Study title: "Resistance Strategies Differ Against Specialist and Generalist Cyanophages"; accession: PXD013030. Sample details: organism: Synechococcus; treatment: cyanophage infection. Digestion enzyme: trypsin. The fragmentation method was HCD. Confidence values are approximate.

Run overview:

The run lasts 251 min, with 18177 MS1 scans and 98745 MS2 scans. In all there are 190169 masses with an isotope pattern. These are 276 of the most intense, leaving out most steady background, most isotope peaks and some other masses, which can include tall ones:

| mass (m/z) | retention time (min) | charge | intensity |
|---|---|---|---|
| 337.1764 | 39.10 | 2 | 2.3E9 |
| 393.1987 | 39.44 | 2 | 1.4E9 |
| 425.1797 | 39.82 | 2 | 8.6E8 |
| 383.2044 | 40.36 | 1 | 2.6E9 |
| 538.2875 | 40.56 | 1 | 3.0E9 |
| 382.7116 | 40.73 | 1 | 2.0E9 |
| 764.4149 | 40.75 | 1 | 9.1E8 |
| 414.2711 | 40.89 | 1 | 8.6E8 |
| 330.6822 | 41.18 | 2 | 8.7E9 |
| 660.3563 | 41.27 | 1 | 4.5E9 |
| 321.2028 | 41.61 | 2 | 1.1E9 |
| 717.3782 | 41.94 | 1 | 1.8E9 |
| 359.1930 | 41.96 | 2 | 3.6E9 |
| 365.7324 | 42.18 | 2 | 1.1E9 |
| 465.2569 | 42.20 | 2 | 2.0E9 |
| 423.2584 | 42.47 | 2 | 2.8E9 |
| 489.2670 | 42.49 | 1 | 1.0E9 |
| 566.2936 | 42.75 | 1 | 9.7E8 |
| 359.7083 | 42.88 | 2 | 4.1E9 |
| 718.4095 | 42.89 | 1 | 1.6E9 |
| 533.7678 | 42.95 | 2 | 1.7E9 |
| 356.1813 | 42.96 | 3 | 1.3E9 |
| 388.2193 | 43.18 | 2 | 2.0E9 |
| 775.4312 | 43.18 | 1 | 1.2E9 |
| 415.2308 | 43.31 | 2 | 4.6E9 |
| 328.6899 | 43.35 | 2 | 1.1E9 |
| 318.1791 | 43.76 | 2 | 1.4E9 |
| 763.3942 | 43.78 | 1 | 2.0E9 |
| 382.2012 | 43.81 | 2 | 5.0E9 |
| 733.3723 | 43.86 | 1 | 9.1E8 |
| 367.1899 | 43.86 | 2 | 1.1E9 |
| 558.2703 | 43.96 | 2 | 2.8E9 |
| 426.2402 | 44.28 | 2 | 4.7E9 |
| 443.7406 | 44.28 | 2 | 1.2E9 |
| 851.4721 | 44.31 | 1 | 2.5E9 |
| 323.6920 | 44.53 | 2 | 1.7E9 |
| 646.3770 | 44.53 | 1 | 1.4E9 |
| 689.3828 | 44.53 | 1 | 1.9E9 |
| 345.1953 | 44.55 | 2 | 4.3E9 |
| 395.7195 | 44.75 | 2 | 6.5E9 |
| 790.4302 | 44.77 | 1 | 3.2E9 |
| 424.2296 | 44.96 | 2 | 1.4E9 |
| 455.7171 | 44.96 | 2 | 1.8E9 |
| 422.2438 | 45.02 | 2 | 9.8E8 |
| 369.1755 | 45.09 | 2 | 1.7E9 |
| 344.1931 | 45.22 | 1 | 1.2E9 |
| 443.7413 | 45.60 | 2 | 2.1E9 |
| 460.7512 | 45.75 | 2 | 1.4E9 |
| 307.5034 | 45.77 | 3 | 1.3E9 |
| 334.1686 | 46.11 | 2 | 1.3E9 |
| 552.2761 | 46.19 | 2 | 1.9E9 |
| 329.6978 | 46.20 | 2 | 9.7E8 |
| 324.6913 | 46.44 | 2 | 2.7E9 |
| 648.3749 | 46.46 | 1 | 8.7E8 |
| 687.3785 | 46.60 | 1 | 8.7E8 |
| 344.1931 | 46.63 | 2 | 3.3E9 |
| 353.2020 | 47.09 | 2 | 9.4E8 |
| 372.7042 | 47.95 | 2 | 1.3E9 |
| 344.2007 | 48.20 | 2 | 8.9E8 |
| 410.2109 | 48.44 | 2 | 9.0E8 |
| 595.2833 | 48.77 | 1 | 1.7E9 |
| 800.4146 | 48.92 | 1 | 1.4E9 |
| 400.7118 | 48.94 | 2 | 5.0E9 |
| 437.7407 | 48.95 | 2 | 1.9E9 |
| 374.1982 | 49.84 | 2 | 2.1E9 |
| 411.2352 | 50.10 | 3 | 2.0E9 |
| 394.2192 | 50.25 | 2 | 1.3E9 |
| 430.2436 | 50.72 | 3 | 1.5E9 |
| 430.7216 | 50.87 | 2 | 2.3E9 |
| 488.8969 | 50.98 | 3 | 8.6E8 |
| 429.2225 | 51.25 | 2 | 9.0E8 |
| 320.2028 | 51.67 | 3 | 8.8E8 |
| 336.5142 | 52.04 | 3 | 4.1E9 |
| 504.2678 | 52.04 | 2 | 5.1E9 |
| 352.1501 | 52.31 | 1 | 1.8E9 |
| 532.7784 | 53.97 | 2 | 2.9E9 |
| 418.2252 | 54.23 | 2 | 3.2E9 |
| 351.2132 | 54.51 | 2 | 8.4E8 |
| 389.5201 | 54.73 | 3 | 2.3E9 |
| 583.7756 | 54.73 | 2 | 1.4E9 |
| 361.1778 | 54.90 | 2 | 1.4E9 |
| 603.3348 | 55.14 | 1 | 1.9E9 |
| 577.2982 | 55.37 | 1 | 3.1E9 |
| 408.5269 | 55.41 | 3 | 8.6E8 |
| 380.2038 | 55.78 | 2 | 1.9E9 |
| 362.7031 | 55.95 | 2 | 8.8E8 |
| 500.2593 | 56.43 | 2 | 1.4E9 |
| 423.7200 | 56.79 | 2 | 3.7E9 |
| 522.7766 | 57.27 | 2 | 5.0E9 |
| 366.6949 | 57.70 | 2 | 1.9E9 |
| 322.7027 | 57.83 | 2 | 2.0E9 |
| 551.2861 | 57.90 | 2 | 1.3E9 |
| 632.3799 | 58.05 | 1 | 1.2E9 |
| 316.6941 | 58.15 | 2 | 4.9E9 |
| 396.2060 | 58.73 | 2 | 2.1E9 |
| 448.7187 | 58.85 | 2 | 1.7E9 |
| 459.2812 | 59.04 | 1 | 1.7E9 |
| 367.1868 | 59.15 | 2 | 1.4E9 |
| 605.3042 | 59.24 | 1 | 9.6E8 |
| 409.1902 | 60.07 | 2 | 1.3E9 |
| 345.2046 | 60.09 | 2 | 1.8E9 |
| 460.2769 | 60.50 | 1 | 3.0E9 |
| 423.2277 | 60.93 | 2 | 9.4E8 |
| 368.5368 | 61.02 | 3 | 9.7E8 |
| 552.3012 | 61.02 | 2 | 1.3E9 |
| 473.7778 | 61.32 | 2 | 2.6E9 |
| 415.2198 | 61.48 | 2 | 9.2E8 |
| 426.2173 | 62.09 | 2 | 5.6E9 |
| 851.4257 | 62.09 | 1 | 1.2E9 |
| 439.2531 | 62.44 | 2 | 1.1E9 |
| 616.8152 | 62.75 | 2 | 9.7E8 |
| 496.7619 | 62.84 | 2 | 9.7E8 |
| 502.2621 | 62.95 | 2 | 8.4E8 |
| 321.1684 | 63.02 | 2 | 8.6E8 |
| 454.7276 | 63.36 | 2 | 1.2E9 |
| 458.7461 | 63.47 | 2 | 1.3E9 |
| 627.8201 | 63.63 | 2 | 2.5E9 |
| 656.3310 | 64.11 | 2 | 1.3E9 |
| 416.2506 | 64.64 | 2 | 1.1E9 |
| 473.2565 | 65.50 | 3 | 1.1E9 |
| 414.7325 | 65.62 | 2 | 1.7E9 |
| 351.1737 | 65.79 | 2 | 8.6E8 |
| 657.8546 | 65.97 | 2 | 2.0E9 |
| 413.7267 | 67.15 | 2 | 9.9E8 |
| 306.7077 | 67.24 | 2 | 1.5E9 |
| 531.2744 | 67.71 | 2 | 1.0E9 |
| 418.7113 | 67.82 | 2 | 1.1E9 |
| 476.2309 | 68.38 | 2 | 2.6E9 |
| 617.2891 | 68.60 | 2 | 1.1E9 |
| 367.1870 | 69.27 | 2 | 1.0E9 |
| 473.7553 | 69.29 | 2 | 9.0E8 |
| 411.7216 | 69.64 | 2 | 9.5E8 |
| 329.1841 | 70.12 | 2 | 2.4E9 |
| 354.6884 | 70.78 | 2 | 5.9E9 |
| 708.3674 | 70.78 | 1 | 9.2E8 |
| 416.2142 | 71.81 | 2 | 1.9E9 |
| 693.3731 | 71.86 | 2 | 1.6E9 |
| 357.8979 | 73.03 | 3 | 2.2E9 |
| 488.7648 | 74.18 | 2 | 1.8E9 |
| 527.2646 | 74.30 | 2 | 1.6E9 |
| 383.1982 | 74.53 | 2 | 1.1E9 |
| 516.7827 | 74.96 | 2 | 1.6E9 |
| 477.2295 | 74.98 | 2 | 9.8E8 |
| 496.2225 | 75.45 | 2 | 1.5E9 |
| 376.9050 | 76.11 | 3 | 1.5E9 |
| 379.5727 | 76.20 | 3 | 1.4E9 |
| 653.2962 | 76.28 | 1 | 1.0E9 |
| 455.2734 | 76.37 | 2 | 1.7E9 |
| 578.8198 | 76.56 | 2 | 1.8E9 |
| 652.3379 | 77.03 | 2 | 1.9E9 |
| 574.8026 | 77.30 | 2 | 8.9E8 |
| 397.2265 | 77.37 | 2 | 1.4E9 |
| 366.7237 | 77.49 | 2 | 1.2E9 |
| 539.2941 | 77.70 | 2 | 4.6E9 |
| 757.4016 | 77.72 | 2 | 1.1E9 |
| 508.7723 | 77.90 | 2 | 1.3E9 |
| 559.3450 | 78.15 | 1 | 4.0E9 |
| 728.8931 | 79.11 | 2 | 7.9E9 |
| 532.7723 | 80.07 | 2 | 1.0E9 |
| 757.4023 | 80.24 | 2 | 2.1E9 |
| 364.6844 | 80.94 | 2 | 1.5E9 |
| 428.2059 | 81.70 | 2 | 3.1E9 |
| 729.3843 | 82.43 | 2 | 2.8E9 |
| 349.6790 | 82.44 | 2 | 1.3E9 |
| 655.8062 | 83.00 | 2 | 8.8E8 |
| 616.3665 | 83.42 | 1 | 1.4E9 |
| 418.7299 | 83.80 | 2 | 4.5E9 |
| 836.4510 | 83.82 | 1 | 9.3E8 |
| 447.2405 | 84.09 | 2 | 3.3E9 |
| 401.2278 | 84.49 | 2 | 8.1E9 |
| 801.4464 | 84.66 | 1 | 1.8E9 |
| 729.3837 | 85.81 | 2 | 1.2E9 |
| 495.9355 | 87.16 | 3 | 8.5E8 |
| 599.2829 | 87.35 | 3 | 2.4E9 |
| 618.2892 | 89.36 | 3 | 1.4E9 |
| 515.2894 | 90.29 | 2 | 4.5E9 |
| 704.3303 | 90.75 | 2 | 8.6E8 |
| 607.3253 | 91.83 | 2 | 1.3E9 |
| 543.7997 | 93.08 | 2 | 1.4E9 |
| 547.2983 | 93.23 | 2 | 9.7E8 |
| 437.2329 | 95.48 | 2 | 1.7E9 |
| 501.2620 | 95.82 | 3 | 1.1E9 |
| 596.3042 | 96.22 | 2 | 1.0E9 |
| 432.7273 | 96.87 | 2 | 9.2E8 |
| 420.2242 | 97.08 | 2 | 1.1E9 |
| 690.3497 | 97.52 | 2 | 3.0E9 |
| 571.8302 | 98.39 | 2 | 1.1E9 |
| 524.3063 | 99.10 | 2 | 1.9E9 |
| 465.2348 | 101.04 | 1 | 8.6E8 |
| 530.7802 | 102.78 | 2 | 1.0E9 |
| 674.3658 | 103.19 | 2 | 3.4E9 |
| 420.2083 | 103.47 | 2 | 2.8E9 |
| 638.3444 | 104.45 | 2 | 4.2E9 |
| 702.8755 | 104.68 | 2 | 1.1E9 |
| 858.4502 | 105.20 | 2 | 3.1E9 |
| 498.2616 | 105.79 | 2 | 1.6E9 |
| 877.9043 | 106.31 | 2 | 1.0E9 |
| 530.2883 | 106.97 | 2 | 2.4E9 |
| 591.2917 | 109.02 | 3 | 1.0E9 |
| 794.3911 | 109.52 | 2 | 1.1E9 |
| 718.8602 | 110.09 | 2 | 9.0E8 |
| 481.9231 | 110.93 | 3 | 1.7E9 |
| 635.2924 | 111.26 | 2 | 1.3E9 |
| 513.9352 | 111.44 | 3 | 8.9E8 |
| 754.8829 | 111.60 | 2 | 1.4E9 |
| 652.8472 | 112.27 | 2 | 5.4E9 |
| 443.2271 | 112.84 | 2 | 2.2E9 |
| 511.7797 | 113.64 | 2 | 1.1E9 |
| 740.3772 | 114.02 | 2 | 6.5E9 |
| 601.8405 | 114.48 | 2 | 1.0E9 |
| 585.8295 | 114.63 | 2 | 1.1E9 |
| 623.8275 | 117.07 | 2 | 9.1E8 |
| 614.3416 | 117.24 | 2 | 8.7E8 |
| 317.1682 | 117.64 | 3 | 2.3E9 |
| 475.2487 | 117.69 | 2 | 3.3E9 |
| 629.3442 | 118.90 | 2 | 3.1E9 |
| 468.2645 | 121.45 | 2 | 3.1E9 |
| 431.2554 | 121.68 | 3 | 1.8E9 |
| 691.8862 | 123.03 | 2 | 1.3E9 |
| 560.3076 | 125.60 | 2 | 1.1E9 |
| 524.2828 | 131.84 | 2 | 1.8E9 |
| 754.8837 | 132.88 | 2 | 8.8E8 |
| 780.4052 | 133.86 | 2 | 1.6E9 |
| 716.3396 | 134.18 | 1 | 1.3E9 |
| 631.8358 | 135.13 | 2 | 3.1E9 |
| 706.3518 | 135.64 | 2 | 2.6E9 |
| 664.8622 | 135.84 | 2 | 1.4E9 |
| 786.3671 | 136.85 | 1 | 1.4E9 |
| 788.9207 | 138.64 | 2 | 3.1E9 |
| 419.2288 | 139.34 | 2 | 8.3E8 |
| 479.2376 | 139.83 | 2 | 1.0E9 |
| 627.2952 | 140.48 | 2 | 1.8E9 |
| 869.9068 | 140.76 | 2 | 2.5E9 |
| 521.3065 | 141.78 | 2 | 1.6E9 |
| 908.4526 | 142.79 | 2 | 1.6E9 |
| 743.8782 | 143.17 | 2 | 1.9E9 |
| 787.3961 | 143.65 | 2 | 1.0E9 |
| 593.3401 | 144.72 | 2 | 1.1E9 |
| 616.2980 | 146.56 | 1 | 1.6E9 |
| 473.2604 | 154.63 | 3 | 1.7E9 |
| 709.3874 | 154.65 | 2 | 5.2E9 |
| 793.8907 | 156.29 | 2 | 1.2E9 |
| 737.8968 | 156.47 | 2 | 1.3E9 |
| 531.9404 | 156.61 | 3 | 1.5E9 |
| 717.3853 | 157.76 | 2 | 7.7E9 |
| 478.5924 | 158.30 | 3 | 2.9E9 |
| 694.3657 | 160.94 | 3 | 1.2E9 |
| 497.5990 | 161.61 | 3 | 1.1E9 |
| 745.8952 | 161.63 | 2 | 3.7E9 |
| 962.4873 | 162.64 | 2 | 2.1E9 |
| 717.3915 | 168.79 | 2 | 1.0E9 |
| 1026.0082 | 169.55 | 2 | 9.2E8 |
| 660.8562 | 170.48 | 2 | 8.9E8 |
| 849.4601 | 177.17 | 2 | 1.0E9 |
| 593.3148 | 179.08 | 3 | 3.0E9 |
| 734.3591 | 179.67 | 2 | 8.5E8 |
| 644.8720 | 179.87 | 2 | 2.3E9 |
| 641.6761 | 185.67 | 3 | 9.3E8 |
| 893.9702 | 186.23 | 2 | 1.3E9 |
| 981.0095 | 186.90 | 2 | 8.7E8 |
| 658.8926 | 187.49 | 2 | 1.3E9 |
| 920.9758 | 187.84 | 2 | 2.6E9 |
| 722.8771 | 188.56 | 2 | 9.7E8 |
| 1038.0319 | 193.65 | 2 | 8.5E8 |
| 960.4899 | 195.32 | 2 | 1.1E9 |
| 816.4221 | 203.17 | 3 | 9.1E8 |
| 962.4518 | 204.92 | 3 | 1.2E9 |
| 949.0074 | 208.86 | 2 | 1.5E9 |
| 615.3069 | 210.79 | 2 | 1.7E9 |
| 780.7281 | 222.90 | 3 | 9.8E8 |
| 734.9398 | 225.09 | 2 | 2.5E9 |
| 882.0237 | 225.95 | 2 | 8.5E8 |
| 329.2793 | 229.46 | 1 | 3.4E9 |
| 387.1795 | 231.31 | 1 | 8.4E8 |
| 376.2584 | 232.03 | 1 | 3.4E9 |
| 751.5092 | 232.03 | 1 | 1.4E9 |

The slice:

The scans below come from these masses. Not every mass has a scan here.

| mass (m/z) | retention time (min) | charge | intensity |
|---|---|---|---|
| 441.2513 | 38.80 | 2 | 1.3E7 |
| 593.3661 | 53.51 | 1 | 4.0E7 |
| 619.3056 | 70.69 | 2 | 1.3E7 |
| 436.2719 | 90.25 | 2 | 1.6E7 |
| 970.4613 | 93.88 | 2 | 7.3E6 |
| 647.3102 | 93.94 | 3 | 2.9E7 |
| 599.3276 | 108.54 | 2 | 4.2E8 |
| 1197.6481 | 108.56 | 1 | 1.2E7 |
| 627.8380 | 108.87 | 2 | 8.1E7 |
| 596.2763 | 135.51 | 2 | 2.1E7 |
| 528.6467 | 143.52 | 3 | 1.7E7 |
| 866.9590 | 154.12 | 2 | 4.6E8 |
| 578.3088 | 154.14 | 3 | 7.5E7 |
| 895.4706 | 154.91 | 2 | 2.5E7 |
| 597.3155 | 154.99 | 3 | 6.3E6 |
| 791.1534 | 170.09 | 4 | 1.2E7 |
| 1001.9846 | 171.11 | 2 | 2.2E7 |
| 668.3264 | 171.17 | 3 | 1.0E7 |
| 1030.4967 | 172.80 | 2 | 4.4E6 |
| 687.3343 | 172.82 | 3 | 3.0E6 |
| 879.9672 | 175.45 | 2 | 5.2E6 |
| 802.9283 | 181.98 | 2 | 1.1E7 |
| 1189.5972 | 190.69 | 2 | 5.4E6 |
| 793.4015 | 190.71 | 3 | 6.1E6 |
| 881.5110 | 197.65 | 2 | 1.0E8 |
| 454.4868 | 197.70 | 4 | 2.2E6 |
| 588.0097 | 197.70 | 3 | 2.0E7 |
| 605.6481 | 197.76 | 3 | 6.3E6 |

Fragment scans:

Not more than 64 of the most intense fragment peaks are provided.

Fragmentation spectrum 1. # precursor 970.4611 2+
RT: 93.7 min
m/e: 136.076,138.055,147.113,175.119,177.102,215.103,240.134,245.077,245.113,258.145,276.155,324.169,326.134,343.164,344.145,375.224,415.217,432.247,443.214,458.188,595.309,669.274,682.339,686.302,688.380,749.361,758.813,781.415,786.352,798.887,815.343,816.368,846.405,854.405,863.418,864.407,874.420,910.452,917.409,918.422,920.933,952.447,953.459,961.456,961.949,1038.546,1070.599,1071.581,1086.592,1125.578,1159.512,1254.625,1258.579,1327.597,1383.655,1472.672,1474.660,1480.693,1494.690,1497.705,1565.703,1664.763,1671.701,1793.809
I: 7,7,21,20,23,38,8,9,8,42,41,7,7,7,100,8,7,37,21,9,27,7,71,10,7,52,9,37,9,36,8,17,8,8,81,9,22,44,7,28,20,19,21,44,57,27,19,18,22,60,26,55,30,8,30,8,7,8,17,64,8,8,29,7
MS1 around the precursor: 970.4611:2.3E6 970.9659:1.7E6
Putative peptide: VDEVNEESKEVSYGVEK, probability 99%
Labelled peaks:
136.076	imm. Y
147.113	y1
215.103	b2
245.077	int DE
258.145	y2-H2O
276.155	y2
326.134	b3-H2O
343.164	int EVN
344.145	b3
375.224	y3
415.217	y4-NH3
432.247	y4
443.214	b4
458.188	int DEVN
595.309	y5
669.274	b6-NH3
682.339	y6
686.302	b6
749.361	y13++
781.415	y7
798.887	y14++
815.343	b7
854.405	y15-H2O++
863.418	y15++
910.452	y8
920.933	y16++
961.456	precursor-H2O++
961.949	precursor-NH3++
1038.546	y9
1125.578	y10
1159.512	b10
1254.625	y11
1258.579	b11
1327.597	b12-H2O
1383.655	y12
1480.693	y13-NH3
1497.705	y13
1565.703	b14
1664.763	b15
1793.809	b16

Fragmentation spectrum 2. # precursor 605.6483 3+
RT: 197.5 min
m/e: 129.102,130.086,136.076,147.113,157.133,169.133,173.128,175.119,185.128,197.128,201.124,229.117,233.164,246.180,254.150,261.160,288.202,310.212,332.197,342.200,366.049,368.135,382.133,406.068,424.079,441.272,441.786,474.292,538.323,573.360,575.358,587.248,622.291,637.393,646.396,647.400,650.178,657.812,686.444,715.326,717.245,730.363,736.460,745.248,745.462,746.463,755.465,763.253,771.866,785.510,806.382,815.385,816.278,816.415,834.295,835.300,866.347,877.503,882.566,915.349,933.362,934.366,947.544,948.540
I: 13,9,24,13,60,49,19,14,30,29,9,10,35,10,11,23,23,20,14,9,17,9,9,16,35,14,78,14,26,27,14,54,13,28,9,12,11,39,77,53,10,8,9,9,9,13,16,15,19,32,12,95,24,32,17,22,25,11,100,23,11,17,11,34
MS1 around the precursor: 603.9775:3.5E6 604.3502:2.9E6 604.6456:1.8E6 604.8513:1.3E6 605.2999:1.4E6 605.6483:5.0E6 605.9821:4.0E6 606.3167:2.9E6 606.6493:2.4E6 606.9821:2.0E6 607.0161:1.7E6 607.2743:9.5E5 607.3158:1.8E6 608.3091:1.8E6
Putative peptide: QNQPEIAVPVLVEVVK plus an iron(III) ion in place of three protons (+52.911 Da), site not determined, probability 90%
Labelled peaks:
129.102	y1-H2O
130.086	y1-NH3
147.113	y1
173.128	y3++
246.180	y2
310.212	int PVL
342.200	int LVE
441.272	int VLVE
441.786	y8++
474.292	y4
538.323	int PVLVE
573.360	y5
637.393	int PVLVEV
650.178	b5
686.444	y6
745.248	b6-H2O
763.253	b6
785.510	y7
816.278	b7-H2O
834.295	b7
882.566	y8
915.349	b8-H2O
933.362	b8

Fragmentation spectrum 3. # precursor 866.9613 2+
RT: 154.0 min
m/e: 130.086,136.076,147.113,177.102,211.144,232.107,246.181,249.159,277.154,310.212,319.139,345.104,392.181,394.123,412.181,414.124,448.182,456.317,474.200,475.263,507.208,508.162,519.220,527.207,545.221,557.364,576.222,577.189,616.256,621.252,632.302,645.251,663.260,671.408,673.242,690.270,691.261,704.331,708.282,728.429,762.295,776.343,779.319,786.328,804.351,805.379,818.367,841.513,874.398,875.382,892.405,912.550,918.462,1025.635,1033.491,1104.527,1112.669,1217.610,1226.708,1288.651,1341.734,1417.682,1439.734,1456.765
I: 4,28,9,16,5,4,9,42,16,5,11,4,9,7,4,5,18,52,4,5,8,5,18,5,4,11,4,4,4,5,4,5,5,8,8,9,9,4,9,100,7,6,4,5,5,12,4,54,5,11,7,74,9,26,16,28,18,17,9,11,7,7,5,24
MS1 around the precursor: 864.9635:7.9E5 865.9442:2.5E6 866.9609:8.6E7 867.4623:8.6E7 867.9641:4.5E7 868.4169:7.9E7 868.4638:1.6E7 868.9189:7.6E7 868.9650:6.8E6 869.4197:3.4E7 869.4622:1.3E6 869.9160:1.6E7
Putative peptide: IYDDNSLAIGNTPLVK, probability 99%
Labelled peaks:
130.086	y1-NH3
136.076	imm. Y
147.113	y1
211.144	int PL
246.181	y2
249.159	a2
277.154	b2
310.212	int PLV
345.104	int DDN
392.181	b3
394.123	int YDD
456.317	y4
507.208	b4
557.364	y5
621.252	b5
671.408	y6
690.270	b6-H2O
691.261	b6-NH3
708.282	b6
728.429	y7
841.513	y8
874.398	b8-H2O
875.382	b8-NH3
892.405	b8
912.550	y9
1025.635	y10
1112.669	y11
1226.708	y12
1341.734	y13
1439.734	y14-NH3
1456.765	y14

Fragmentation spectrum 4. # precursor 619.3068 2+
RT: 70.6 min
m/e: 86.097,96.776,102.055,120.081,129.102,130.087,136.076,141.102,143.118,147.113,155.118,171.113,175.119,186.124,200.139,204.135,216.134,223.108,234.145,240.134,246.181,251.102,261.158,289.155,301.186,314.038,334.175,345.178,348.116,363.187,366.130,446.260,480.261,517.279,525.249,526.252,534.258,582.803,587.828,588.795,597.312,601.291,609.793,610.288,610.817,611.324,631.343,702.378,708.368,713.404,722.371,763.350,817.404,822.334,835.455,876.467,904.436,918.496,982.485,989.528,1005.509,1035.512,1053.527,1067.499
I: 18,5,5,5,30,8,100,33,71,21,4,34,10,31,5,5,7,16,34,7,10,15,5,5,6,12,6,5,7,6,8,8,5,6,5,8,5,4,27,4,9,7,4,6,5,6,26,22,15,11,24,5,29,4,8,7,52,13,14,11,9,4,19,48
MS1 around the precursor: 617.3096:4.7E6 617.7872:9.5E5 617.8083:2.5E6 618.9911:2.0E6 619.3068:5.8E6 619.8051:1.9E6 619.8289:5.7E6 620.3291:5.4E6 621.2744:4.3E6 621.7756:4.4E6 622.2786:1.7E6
Putative peptide: AVYSDAGQAEVK, probability 99%
Labelled peaks:
102.055	imm. E
129.102	y1-H2O
130.087	y1-NH3
136.076	imm. Y
143.118	a2
147.113	y1
171.113	b2
223.108	int YS-CO
246.181	y2
251.102	int YS
334.175	b3
348.116	int YSD-H2O
366.130	int YSD
446.260	y4
525.249	y10-H2O++
534.258	y10++
631.343	y6
702.378	y7
817.404	y8
904.436	y9
1067.499	y10

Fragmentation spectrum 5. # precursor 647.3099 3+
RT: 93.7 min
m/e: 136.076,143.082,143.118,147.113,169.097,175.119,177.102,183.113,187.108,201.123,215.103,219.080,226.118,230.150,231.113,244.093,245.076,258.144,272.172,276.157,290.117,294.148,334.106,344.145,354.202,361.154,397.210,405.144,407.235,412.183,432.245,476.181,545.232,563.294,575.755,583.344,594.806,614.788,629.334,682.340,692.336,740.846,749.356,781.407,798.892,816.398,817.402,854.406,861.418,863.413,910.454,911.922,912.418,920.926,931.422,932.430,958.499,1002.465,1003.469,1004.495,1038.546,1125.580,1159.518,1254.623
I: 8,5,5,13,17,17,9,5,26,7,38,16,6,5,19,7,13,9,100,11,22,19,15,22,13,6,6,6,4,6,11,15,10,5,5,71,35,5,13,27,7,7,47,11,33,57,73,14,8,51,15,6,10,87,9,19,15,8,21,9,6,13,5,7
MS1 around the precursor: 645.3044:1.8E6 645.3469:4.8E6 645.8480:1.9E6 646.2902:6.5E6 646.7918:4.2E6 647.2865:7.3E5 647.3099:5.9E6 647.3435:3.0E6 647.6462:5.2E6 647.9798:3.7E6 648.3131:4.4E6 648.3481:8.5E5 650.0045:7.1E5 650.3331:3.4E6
The same neutral mass as scan 1, at another charge and at about the same time. The peaks in common include scan 1's y8, y9, y10, y11, y13++, y14++, y15++ and y16++.
Putative peptide: VDEVNEESKEVSYGVEK, probability 99%
Labelled peaks:
136.076	imm. Y
147.113	y1
187.108	a2
215.103	b2
244.093	int NE
245.076	int DE
258.144	y2-H2O
276.157	y2
344.145	b3
432.245	y4
563.294	y10++
682.340	y6
692.336	y12++
740.846	y13-NH3++
749.356	y13++
781.407	y7
798.892	y14++
854.406	y15-H2O++
863.413	y15++
910.454	y8
911.922	y16-H2O++
912.418	y16-NH3++
920.926	y16++
1038.546	y9
1125.580	y10
1159.518	b10
1254.623	y11

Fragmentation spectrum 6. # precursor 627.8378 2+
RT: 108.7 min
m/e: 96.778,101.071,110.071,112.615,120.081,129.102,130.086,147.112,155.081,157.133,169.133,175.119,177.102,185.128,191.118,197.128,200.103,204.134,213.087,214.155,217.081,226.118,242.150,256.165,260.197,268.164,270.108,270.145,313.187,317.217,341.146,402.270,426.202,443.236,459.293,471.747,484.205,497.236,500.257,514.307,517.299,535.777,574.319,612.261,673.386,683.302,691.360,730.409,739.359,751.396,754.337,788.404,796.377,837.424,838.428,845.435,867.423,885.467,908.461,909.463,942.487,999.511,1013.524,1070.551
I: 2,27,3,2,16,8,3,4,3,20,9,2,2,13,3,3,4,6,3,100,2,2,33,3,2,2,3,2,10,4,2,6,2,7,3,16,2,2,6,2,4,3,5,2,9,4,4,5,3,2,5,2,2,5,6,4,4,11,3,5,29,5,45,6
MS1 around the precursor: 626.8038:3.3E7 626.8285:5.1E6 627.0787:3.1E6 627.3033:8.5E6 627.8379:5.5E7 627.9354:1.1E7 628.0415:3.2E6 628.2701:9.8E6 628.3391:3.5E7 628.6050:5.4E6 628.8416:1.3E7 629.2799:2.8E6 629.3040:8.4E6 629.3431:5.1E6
Putative peptide: no reliable match

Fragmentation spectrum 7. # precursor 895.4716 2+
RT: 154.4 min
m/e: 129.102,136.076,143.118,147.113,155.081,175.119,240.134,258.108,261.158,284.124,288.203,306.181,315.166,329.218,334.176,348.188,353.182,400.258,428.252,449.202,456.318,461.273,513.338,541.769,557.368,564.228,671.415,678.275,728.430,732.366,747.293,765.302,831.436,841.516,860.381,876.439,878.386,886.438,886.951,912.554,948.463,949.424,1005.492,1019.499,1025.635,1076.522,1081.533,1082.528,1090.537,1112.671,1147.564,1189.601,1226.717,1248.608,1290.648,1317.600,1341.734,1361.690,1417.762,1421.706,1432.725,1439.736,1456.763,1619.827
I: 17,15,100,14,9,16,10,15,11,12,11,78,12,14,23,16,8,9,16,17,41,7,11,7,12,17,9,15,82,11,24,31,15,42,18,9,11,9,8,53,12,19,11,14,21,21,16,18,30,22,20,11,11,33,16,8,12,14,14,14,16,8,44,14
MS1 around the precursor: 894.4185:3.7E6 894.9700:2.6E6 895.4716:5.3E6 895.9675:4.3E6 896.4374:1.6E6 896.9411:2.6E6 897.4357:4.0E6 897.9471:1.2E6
Compared with scan 3, this peptide measures about 57.02 Da heavier. Recurring here: that scan's y7, y8, y9, y10, y11, y12, y13 and y14. Shifted by that mass: that scan's b2 to 334.176, b3 to 449.202, b4 to 564.228, b5 to 678.275, b6 to 765.302.
Putative peptide: [Carbamidomethyl]-IYDDNSLAIGNTPLVK, probability 75%
Labelled peaks:
129.102	y1-H2O
136.076	imm. Y
143.118	a1
147.113	y1
306.181	a2
315.166	int NSL
334.176	b2
449.202	b3
456.318	y4
557.368	y5
564.228	b4
671.415	y6
678.275	b5
728.430	y7
747.293	b6-H2O
765.302	b6
841.516	y8
860.381	b7-H2O
878.386	b7
886.951	precursor-NH3++
912.554	y9
949.424	b8
1025.635	y10
1112.671	y11
1226.717	y12
1317.600	b12-NH3
1341.734	y13
1439.736	y14-NH3
1456.763	y14
1619.827	y15

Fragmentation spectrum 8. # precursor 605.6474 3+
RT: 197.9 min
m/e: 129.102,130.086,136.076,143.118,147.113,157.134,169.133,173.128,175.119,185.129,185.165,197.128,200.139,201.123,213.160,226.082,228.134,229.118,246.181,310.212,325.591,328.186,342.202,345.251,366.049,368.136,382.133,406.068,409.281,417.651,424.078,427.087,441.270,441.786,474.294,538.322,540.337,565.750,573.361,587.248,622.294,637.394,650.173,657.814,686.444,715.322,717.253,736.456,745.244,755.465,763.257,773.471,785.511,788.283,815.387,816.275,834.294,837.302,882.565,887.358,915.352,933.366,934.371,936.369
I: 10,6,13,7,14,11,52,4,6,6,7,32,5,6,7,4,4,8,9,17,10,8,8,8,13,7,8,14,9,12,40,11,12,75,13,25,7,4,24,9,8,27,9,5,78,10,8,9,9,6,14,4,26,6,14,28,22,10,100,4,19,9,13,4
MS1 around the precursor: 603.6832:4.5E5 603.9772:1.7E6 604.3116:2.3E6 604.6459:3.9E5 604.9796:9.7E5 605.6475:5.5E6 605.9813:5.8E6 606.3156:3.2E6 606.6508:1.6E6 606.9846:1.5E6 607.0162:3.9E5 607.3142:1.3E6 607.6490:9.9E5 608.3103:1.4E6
Same precursor as scan 2 and at about the same time. Shared peaks include that scan's y2, y3++, y4, y5, y6, y7, y8 and y8++.
Putative peptide: QNQPEIAVPVLVEVVK with an iron(III) ion in place of three protons (+52.911 Da); the site is not settled, probability 90%
Labelled peaks:
129.102	y1-H2O
130.086	y1-NH3
147.113	y1
157.134	int IA-CO
169.133	int VP-CO
173.128	y3++
185.129	int IA
185.165	int VL-CO
197.128	int VP
201.123	int VE-CO
213.160	int VL
226.082	b2-NH3
229.118	int VE
246.181	y2
310.212	int PVL
328.186	int VEV
342.202	int LVE
345.251	y3
409.281	int VPVL
441.270	int VLVE
441.786	y8++
474.294	y4
538.322	int PVLVE
573.361	y5
637.394	int PVLVEV
650.173	b5
686.444	y6
745.244	b6-H2O
763.257	b6
785.511	y7
834.294	b7
882.565	y8
915.352	b8-H2O
933.366	b8

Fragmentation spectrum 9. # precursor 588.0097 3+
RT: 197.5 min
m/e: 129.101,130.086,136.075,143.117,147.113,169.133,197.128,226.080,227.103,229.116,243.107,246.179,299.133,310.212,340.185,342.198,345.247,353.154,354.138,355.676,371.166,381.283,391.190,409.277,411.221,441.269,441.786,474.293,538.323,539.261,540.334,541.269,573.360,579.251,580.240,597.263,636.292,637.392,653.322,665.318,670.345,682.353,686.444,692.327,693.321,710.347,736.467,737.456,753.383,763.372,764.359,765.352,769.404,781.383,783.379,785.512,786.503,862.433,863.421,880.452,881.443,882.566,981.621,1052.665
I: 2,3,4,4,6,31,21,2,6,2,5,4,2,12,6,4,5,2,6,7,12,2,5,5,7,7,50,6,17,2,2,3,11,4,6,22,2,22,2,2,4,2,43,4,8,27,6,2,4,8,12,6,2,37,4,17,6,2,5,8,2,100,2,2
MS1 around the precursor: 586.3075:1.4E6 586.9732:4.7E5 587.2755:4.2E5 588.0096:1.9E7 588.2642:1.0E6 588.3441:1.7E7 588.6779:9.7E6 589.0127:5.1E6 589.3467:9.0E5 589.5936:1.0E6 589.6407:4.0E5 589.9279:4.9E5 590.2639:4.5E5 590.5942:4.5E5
Relative to scan 8, this peptide measures about 52.91 Da lighter. The peaks in common include scan 8's y2, y3, y4, y5, y6, y7, y8 and y8++. Moved by the same mass: that scan's b5 to 597.263, b6 to 710.347, b7 to 781.383, b8 to 880.452.
Putative peptide: QNQPEIAVPVLVEVVK, probability 99%
Labelled peaks:
129.101	y1-H2O
130.086	y1-NH3
147.113	y1
169.133	int VP-CO
197.128	int VP
226.080	b2-NH3
227.103	int PE
229.116	int VE
243.107	b2
246.179	y2
310.212	int PVL
340.185	int PEI
345.247	y3
353.154	b3-H2O
354.138	b3-NH3
371.166	b3
409.277	int VPVL
411.221	int PEIA
441.269	int VLVE
441.786	y8++
474.293	y4
538.323	int PVLVE
573.360	y5
579.251	b5-H2O
580.240	b5-NH3
597.263	b5
637.392	int PVLVEV
682.353	a6
686.444	y6
693.321	b6-NH3
710.347	b6
753.383	a7
763.372	b7-H2O
764.359	b7-NH3
781.383	b7
785.512	y7
862.433	b8-H2O
863.421	b8-NH3
880.452	b8
882.566	y8
1052.665	y10

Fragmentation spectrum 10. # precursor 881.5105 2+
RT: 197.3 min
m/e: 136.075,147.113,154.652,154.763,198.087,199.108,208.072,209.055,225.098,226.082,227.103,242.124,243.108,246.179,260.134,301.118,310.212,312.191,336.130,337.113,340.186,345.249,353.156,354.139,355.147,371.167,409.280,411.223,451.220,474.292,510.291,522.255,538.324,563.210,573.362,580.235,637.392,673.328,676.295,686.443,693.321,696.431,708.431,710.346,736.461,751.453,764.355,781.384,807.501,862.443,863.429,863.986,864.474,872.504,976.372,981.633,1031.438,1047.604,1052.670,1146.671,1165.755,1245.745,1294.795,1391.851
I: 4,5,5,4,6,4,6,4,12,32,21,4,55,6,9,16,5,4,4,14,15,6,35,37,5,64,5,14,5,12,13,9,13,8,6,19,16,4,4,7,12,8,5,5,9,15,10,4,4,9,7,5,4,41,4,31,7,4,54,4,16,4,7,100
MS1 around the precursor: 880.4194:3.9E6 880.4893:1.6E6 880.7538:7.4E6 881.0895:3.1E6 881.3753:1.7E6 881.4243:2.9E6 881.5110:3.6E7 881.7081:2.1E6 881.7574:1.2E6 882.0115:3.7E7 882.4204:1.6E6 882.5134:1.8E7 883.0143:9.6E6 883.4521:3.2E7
Same neutral mass as scan 9, in a different charge state and at about the same time. Shared peaks include scan 9's b7, y1, y2, y3, y4, y5, y6 and y10.
Putative peptide: QNQPEIAVPVLVEVVK, probability 99%
Labelled peaks:
147.113	y1
199.108	int PE-CO
225.098	b2-H2O
226.082	b2-NH3
227.103	int PE
243.108	b2
246.179	y2
310.212	int PVL
340.186	int PEI
345.249	y3
353.156	b3-H2O
354.139	b3-NH3
371.167	b3
409.280	int VPVL
411.223	int PEIA
474.292	y4
510.291	int PEIAV
538.324	int PVLVE
573.362	y5
580.235	b5-NH3
637.392	int PVLVEV
686.443	y6
693.321	b6-NH3
696.431	y13++
710.346	b6
751.453	y14-H2O++
764.355	b7-NH3
781.384	b7
862.443	b8-H2O
863.429	b8-NH3
872.504	precursor-H2O++
981.633	y9
1052.670	y10
1165.755	y11
1294.795	y12
1391.851	y13

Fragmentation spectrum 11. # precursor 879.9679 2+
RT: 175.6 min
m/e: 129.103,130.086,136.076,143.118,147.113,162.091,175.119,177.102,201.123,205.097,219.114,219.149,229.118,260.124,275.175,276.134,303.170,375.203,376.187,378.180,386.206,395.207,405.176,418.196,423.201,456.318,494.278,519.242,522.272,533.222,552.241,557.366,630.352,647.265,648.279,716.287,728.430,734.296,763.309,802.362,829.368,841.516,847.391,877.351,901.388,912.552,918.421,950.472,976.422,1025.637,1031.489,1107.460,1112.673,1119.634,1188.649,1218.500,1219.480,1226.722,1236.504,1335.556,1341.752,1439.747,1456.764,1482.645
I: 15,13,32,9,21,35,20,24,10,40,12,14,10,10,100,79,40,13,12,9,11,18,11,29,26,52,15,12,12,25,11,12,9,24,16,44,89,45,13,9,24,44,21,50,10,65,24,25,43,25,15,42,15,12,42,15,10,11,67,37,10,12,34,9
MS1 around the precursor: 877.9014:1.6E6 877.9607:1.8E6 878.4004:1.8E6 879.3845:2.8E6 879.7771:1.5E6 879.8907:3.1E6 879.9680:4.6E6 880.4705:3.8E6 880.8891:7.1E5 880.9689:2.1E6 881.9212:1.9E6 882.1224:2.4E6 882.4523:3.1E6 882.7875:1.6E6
Compared with scan 3, this peptide measures about 26.01 Da heavier. The peaks in common include that scan's y7, y8, y9, y10, y11, y12, y13 and y14. Shifted by that mass: that scan's b2 to 303.170, b3 to 418.196, b4 to 533.222, b5 to 647.265, b6 to 734.296.
Putative peptide: [Delta:H(2)C(2)]-IYDDNSLAIGNTPLVK, probability 80%
Labelled peaks:
129.103	y1-H2O
130.086	y1-NH3
136.076	imm. Y
147.113	y1
201.123	int SL
275.175	a2
303.170	b2
386.206	int NSLA
418.196	b3
456.318	y4
533.222	b4
557.366	y5
647.265	b5
716.287	b6-H2O
728.430	y7
734.296	b6
829.368	b7-H2O
841.516	y8
847.391	b7
901.388	b8-NH3
912.552	y9
918.421	b8
1025.637	y10
1112.673	y11
1226.722	y12
1341.752	y13
1439.747	y14-NH3
1456.764	y14

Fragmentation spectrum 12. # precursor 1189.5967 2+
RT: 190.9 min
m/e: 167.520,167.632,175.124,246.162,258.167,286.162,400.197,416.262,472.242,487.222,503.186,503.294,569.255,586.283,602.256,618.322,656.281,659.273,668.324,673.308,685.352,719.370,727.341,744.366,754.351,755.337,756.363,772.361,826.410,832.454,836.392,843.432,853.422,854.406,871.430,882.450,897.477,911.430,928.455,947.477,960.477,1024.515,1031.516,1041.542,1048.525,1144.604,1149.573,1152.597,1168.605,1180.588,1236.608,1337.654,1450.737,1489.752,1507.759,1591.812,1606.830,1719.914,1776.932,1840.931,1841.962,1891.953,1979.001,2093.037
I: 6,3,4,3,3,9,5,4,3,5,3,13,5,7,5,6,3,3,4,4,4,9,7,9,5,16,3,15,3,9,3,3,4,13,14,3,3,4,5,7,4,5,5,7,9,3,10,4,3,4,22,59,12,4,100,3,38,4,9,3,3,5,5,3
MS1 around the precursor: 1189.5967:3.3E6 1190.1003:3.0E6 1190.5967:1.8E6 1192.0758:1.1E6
Putative peptide: VWNSDGLVGITSTTDLTDSGLAR, probability 99%
Labelled peaks:
400.197	b3
416.262	y4
503.186	int WNSD
503.294	y5
602.256	b5
618.322	y6
659.273	b6
719.370	y7
744.366	a7
754.351	b7-H2O
755.337	b7-NH3
772.361	b7
832.454	y8
843.432	a8
853.422	b8-H2O
854.406	b8-NH3
871.430	b8
911.430	b9-NH3
928.455	b9
947.477	y9
1024.515	b10-NH3
1041.542	b10
1048.525	y10
1149.573	y11
1180.588	precursor-H2O++
1236.608	y12
1337.654	y13
1450.737	y14
1489.752	y15-H2O
1507.759	y15
1606.830	y16
1719.914	y17
1776.932	y18
1891.953	y19
1979.001	y20
2093.037	y21

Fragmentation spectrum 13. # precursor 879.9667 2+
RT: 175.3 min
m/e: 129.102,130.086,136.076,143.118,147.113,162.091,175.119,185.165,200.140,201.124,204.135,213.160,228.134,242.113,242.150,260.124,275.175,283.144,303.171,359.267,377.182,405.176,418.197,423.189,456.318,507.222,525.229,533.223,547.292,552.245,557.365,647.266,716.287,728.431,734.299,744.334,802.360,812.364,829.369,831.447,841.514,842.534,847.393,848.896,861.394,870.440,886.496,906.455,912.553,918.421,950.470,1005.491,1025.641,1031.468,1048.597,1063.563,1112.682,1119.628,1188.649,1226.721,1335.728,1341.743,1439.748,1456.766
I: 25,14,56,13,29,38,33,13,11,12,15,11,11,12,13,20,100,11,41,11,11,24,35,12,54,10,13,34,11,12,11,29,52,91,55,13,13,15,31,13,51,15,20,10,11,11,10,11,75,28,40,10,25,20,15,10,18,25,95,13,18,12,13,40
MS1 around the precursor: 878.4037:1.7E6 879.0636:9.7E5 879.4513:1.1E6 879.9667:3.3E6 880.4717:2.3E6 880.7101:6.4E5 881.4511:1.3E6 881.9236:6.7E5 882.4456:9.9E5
Relative to scan 3, this peptide measures about 26.01 Da heavier. Recurring here: that scan's y5, y7, y8, y9, y10, y12, y13 and y14. Moved by the same mass: scan 3's b2 to 303.171, b3 to 418.197, b4 to 533.223, b5 to 647.266, b6 to 734.299.
Putative peptide: [Delta:H(2)C(2)]-IYDDNSLAIGNTPLVK, probability 80%
Labelled peaks:
129.102	y1-H2O
130.086	y1-NH3
136.076	imm. Y
147.113	y1
185.165	int LV-CO
201.124	int SL
213.160	int LV
242.150	int AIG
275.175	a2
303.171	b2
359.267	y3
418.197	b3
456.318	y4
533.223	b4
557.365	y5
647.266	b5
716.287	b6-H2O
728.431	y7
734.299	b6
829.369	b7-H2O
841.514	y8
912.553	y9
918.421	b8
1025.641	y10
1226.721	y12
1341.743	y13
1439.748	y14-NH3
1456.766	y14

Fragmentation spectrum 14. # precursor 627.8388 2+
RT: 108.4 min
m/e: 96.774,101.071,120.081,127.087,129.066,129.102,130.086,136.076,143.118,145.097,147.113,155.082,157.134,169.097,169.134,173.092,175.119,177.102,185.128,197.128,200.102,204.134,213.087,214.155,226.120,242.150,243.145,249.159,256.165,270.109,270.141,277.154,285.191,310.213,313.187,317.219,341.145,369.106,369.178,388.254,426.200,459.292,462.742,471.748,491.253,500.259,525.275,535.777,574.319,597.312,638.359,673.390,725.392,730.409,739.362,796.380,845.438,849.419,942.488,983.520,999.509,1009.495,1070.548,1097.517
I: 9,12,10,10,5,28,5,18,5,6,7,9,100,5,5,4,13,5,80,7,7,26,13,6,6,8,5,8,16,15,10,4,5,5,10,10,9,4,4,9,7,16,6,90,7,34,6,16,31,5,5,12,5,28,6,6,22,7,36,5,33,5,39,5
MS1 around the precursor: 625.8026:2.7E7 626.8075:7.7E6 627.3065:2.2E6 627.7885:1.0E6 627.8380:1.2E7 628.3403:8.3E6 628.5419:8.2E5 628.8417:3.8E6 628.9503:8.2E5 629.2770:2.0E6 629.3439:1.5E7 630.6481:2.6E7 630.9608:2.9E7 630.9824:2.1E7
Putative peptide: no reliable match

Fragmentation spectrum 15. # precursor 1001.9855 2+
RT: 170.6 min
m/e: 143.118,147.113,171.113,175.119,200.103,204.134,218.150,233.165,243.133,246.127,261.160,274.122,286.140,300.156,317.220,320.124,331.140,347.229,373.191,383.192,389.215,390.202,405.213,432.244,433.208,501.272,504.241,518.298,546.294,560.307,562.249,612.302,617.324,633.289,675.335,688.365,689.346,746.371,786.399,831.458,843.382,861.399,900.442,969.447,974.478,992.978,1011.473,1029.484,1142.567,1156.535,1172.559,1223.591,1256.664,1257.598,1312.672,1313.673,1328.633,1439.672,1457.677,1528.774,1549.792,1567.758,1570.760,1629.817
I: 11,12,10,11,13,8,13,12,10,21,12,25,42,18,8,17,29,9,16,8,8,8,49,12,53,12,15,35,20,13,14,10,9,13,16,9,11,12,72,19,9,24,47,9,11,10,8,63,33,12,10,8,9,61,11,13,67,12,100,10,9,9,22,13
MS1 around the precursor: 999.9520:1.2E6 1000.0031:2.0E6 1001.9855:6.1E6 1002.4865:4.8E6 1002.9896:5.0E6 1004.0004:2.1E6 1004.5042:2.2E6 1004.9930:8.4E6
Putative peptide: LGDFIEADIENPEQDVAK, probability 99%
Labelled peaks:
143.118	a2
147.113	y1
171.113	b2
218.150	y2
233.165	int FI-CO
243.133	int IE
261.160	int FI
286.140	b3
300.156	int ADI
317.220	y3
320.124	int GDF
390.202	int FIE
405.213	a4
432.244	y4
433.208	b4
518.298	a5
546.294	b5
560.307	y5
675.335	b6
689.346	y6
746.371	b7
786.399	y7
843.382	b8-H2O
861.399	b8
900.442	y8
974.478	b9
992.978	precursor-H2O++
1011.473	y9-H2O
1029.484	y9
1142.567	y10
1257.598	y11
1328.633	y12
1439.672	y13-H2O
1457.677	y13
1570.760	y14

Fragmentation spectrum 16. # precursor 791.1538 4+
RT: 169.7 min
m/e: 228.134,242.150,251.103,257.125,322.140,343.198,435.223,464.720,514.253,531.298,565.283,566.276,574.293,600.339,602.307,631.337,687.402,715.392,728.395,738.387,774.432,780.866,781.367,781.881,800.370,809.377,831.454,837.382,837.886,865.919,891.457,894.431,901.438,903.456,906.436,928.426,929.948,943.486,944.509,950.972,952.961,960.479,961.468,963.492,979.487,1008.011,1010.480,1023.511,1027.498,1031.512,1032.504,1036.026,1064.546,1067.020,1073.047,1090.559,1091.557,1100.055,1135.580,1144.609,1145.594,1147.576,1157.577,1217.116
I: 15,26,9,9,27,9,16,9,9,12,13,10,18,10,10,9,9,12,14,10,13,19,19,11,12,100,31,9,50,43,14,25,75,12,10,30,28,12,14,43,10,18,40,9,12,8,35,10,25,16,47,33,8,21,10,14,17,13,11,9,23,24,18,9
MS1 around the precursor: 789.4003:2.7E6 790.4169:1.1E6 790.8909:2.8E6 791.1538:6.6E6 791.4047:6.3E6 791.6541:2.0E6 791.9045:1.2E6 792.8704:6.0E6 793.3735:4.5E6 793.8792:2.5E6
Putative peptide: unassigned

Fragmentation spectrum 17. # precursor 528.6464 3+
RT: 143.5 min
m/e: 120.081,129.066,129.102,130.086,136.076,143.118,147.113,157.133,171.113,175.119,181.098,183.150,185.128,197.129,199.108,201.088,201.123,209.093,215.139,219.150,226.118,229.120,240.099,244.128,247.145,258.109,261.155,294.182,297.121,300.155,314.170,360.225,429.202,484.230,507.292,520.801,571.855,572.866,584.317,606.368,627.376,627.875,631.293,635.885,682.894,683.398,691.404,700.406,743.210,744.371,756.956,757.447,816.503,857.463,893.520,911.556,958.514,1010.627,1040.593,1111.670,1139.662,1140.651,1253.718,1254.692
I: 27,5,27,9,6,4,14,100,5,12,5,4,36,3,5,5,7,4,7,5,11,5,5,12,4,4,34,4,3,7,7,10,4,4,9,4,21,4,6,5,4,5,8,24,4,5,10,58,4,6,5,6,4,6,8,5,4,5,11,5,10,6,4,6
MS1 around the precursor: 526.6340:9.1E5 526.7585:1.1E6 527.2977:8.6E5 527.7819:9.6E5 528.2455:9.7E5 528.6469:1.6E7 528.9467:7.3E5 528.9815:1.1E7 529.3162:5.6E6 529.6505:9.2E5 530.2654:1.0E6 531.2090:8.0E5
Putative peptide: ALEQGLRPIVFVNK, probability 99%
Labelled peaks:
120.081	imm. F
129.102	y1-H2O
130.086	y1-NH3
143.118	int GL-CO
147.113	y1
157.133	a2
171.113	int GL
185.128	b2
219.150	int VF-CO
240.099	int EQ-H2O
244.128	y2-NH3
247.145	int VF
258.109	int EQ
261.155	y2
314.170	b3
360.225	y3
507.292	y4
571.855	y10++
627.376	y11-NH3++
627.875	y11-NH3++ isotope
635.885	y11++
691.404	y12-H2O++
700.406	y12++
816.503	y7

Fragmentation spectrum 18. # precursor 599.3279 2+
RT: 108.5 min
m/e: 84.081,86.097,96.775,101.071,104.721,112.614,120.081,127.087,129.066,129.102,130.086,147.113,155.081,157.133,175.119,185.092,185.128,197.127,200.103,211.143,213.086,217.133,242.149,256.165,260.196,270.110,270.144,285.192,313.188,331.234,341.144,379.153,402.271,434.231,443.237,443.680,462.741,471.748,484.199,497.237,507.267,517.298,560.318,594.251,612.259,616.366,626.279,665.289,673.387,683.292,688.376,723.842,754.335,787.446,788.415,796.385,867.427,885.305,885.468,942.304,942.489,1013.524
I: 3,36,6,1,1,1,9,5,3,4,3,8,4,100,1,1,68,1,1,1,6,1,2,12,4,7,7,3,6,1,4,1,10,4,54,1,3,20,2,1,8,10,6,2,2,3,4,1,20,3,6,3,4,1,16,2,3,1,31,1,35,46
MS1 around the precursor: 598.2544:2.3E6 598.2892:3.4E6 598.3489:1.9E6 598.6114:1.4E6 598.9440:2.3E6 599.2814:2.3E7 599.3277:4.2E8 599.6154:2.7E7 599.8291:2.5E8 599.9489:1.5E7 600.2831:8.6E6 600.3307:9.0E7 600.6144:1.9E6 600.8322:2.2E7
Putative peptide: AIAGPDGVDAAIK, probability 99%
Labelled peaks:
84.081	imm. K-NH3
86.097	imm. L/I
101.071	int AG-CO
127.087	int GP-CO
129.066	int AG
129.102	y1-H2O
130.086	y1-NH3
147.113	y1
155.081	int GP
157.133	a2
185.092	int PD-CO
185.128	b2
213.086	int PD
242.149	int IAG
256.165	b3
260.196	y2
270.110	int GPD
285.192	a4
313.188	b4
331.234	y3
341.144	int AGPD
402.271	y4
434.231	y9-H2O++
443.237	y9++
462.741	y10-H2O++
471.748	y10++
507.267	y11++
517.298	y5
616.366	y6
673.387	y7
788.415	y8
796.385	b9
867.427	b10
885.468	y9
942.489	y10
1013.524	y11

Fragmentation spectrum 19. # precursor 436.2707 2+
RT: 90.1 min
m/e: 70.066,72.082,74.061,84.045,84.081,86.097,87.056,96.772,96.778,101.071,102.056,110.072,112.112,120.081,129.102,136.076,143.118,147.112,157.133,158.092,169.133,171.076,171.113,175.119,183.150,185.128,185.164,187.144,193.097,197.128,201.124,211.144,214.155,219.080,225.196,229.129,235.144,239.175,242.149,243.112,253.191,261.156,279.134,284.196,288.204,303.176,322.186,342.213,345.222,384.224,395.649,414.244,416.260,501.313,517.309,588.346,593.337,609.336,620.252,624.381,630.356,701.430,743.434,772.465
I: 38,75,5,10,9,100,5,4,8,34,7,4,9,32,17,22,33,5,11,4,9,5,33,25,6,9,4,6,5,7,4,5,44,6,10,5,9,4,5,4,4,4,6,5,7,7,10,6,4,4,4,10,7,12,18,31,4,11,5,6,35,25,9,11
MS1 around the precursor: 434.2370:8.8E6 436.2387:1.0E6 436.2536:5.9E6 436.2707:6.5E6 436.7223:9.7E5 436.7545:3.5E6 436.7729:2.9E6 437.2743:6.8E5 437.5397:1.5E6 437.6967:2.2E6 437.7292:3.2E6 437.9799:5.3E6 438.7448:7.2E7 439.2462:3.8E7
Putative peptide: VALATQLR, probability 99%
Labelled peaks:
72.082	imm. V
74.061	imm. T
84.045	imm. Q-NH3
86.097	imm. L/I
101.071	imm. Q
143.118	a2
157.133	int AL-CO
158.092	y1-NH3
171.113	b2
175.119	y1
185.128	int AL
214.155	int QL-CO
242.149	int QL
284.196	b3
288.204	y2
342.213	y6-H2O++
416.260	y3
517.309	y4
588.346	y5
701.430	y6
772.465	y7

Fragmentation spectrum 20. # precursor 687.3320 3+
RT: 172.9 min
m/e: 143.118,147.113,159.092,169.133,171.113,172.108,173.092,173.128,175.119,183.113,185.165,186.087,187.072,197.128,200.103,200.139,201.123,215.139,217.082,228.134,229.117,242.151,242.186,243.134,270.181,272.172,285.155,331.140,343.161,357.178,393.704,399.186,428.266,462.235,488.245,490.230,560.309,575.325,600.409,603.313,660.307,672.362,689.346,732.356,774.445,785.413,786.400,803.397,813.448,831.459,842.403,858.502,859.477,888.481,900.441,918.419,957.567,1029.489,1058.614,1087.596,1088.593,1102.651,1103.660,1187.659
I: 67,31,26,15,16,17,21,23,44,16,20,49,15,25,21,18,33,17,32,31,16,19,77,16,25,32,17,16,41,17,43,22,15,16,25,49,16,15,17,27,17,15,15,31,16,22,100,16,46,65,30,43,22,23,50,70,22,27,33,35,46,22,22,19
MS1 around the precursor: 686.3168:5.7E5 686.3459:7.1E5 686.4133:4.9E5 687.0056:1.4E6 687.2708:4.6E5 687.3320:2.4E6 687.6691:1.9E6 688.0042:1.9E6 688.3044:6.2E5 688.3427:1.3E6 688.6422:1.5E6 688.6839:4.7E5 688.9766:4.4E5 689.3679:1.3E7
Compared with scan 15, this peptide measures about 57.02 Da heavier. Shared peaks include scan 15's y1, y5, y6, y7, y8 and y9. Moved by the same mass: that scan's b2 to 228.134, b3 to 343.161, b4 to 490.230, b5 to 603.313, b6 to 732.356.
Putative peptide: [Carbamidomethyl]-LGDFIEADIENPEQDVAK, probability 85%
Labelled peaks:
143.118	a1
147.113	y1
171.113	b1
200.139	a2
201.123	y2-NH3
228.134	b2
343.161	b3
357.178	int IEN
393.704	y7++
462.235	a4
490.230	b4
560.309	y5
603.313	b5
689.346	y6
732.356	b6
786.400	y7
803.397	b7
900.441	y8
918.419	b8
1029.489	y9

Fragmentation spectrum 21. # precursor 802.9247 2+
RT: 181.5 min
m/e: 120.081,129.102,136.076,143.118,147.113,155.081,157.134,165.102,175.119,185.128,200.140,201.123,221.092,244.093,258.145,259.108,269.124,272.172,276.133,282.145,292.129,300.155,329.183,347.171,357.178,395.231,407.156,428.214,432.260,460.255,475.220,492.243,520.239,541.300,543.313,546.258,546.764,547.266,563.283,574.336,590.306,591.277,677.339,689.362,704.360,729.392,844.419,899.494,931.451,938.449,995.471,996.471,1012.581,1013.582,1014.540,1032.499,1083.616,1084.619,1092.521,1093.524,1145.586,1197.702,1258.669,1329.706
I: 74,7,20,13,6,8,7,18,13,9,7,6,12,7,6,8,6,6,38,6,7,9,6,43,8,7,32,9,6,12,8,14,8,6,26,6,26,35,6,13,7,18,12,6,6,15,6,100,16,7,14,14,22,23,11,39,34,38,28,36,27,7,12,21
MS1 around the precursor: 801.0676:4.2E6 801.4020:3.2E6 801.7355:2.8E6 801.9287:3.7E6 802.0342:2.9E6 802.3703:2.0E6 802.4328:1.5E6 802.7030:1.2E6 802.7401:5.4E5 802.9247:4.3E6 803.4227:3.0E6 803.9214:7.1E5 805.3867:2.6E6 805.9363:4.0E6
Putative peptide: FQALLTSDWPAVEK, probability 90%
Labelled peaks:
120.081	imm. F
129.102	y1-H2O
147.113	y1
258.145	y2-H2O
259.108	b2-NH3
276.133	b2
282.145	int AVE-H2O
300.155	int AVE
347.171	b3
432.260	a4
460.255	b4
543.313	y5
729.392	y6
844.419	y7
931.451	y8
1032.499	y9
1145.586	y10
1258.669	y11
Further peaks fit a co-eluting peptide: YGADIALPLDQLSAR, 2+, precursor 801.93. Ions: y1 175.119, b2 221.092, b3 292.129, b4 407.156, b5 520.239, b6 591.277, y6 689.362, b7 704.360, y8 899.494, y9 1012.581, y10 1083.616

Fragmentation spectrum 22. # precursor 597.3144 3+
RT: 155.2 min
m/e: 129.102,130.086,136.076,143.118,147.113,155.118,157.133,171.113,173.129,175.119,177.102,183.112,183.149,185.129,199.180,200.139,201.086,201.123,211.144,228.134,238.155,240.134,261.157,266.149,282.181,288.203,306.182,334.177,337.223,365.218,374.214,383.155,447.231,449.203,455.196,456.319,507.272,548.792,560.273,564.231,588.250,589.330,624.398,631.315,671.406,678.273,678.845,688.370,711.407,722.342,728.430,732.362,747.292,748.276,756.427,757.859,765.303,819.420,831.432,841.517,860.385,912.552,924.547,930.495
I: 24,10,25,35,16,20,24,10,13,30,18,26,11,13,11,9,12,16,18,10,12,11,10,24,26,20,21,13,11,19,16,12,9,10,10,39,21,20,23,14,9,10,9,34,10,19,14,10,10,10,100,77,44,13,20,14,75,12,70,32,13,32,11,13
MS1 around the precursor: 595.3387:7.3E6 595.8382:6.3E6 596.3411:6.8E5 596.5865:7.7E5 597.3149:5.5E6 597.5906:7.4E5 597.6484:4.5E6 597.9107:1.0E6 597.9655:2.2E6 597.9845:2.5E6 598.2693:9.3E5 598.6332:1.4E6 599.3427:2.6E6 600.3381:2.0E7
Relative to scan 3, the neutral mass is about 57.01 Da heavier. Recurring here: scan 3's y1, y4, y6, y7, y8 and y9. Shifted by that mass: scan 3's b2 to 334.177, b3 to 449.203, b4 to 564.231, b5 to 678.273, b6 to 765.303.
Putative peptide: [Carbamidomethyl]-IYDDNSLAIGNTPLVK, probability 90%
Labelled peaks:
129.102	y1-H2O
130.086	y1-NH3
136.076	imm. Y
143.118	a1
147.113	y1
157.133	int LA-CO
171.113	b1
173.129	int SL-CO
183.112	int SL-H2O
183.149	int PL-CO
185.129	int LA
201.123	int SL
211.144	int PL
306.182	a2
334.177	b2
449.203	b3
456.319	y4
564.231	b4
671.406	y6
678.273	b5
711.407	y7-NH3
728.430	y7
747.292	b6-H2O
748.276	b6-NH3
765.303	b6
841.517	y8
860.385	b7-H2O
912.552	y9

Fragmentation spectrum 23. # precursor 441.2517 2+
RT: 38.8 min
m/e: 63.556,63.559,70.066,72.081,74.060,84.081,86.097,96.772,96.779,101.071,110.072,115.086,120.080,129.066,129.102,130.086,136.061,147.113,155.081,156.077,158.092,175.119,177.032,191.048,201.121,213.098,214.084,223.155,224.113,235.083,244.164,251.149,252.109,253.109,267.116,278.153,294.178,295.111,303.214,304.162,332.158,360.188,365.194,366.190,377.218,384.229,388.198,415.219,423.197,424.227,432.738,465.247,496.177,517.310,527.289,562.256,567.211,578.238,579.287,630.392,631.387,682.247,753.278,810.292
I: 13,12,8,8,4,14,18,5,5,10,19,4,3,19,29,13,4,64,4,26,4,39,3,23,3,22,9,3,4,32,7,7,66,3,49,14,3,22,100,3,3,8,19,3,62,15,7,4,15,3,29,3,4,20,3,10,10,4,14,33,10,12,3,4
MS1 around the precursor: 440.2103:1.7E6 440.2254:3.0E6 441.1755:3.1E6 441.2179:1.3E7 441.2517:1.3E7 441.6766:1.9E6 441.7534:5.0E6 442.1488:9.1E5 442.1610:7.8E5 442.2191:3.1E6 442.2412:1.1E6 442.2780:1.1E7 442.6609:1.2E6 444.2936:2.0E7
Putative peptide: NHIVDKR, probability 98%
Labelled peaks:
72.081	imm. V
84.081	imm. K-NH3
86.097	imm. L/I
110.072	imm. H
158.092	y1-NH3
175.119	y1
223.155	int HI-CO
224.113	a2
235.083	b2-NH3
251.149	int HI
252.109	b2
303.214	y2
365.194	b3
384.229	y6++
432.738	precursor-NH3++
465.247	int HIVD
517.310	y4
562.256	b5-NH3
579.287	b5
630.392	y5

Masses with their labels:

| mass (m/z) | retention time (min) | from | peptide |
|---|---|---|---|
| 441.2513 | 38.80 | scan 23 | NHIVDKR |
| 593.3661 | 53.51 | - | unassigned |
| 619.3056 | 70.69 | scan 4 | AVYSDAGQAEVK |
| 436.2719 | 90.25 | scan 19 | VALATQLR |
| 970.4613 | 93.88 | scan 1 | VDEVNEESKEVSYGVEK |
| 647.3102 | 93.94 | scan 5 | VDEVNEESKEVSYGVEK |
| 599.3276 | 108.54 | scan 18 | AIAGPDGVDAAIK |
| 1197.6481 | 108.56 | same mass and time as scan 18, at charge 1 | AIAGPDGVDAAIK |
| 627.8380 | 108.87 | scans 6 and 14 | unassigned |
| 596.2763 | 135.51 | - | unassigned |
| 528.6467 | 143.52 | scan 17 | ALEQGLRPIVFVNK |
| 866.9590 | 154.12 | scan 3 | IYDDNSLAIGNTPLVK |
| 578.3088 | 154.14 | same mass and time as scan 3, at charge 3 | IYDDNSLAIGNTPLVK |
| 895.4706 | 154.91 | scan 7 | [Carbamidomethyl]-IYDDNSLAIGNTPLVK (uncertain) |
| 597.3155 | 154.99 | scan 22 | [Carbamidomethyl]-IYDDNSLAIGNTPLVK |
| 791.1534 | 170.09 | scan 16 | unassigned |
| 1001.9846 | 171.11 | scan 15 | LGDFIEADIENPEQDVAK |
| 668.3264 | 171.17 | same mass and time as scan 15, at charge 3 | LGDFIEADIENPEQDVAK |
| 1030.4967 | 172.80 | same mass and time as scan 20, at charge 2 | [Carbamidomethyl]-LGDFIEADIENPEQDVAK |
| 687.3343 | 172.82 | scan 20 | [Carbamidomethyl]-LGDFIEADIENPEQDVAK |
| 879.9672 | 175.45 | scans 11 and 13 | [Delta:H(2)C(2)]-IYDDNSLAIGNTPLVK (uncertain) |
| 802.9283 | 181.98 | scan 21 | FQALLTSDWPAVEK |
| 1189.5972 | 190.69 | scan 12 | VWNSDGLVGITSTTDLTDSGLAR |
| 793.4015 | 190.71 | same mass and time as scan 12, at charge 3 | VWNSDGLVGITSTTDLTDSGLAR |
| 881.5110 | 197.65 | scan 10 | QNQPEIAVPVLVEVVK |
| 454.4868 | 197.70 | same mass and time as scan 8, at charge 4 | QNQPEIAVPVLVEVVK plus an iron(III) ion in place of three protons (+52.911 Da), site not determined |
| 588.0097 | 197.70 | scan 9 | QNQPEIAVPVLVEVVK |
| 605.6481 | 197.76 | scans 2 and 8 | QNQPEIAVPVLVEVVK plus an iron(III) ion in place of three protons (+52.911 Da), site not determined |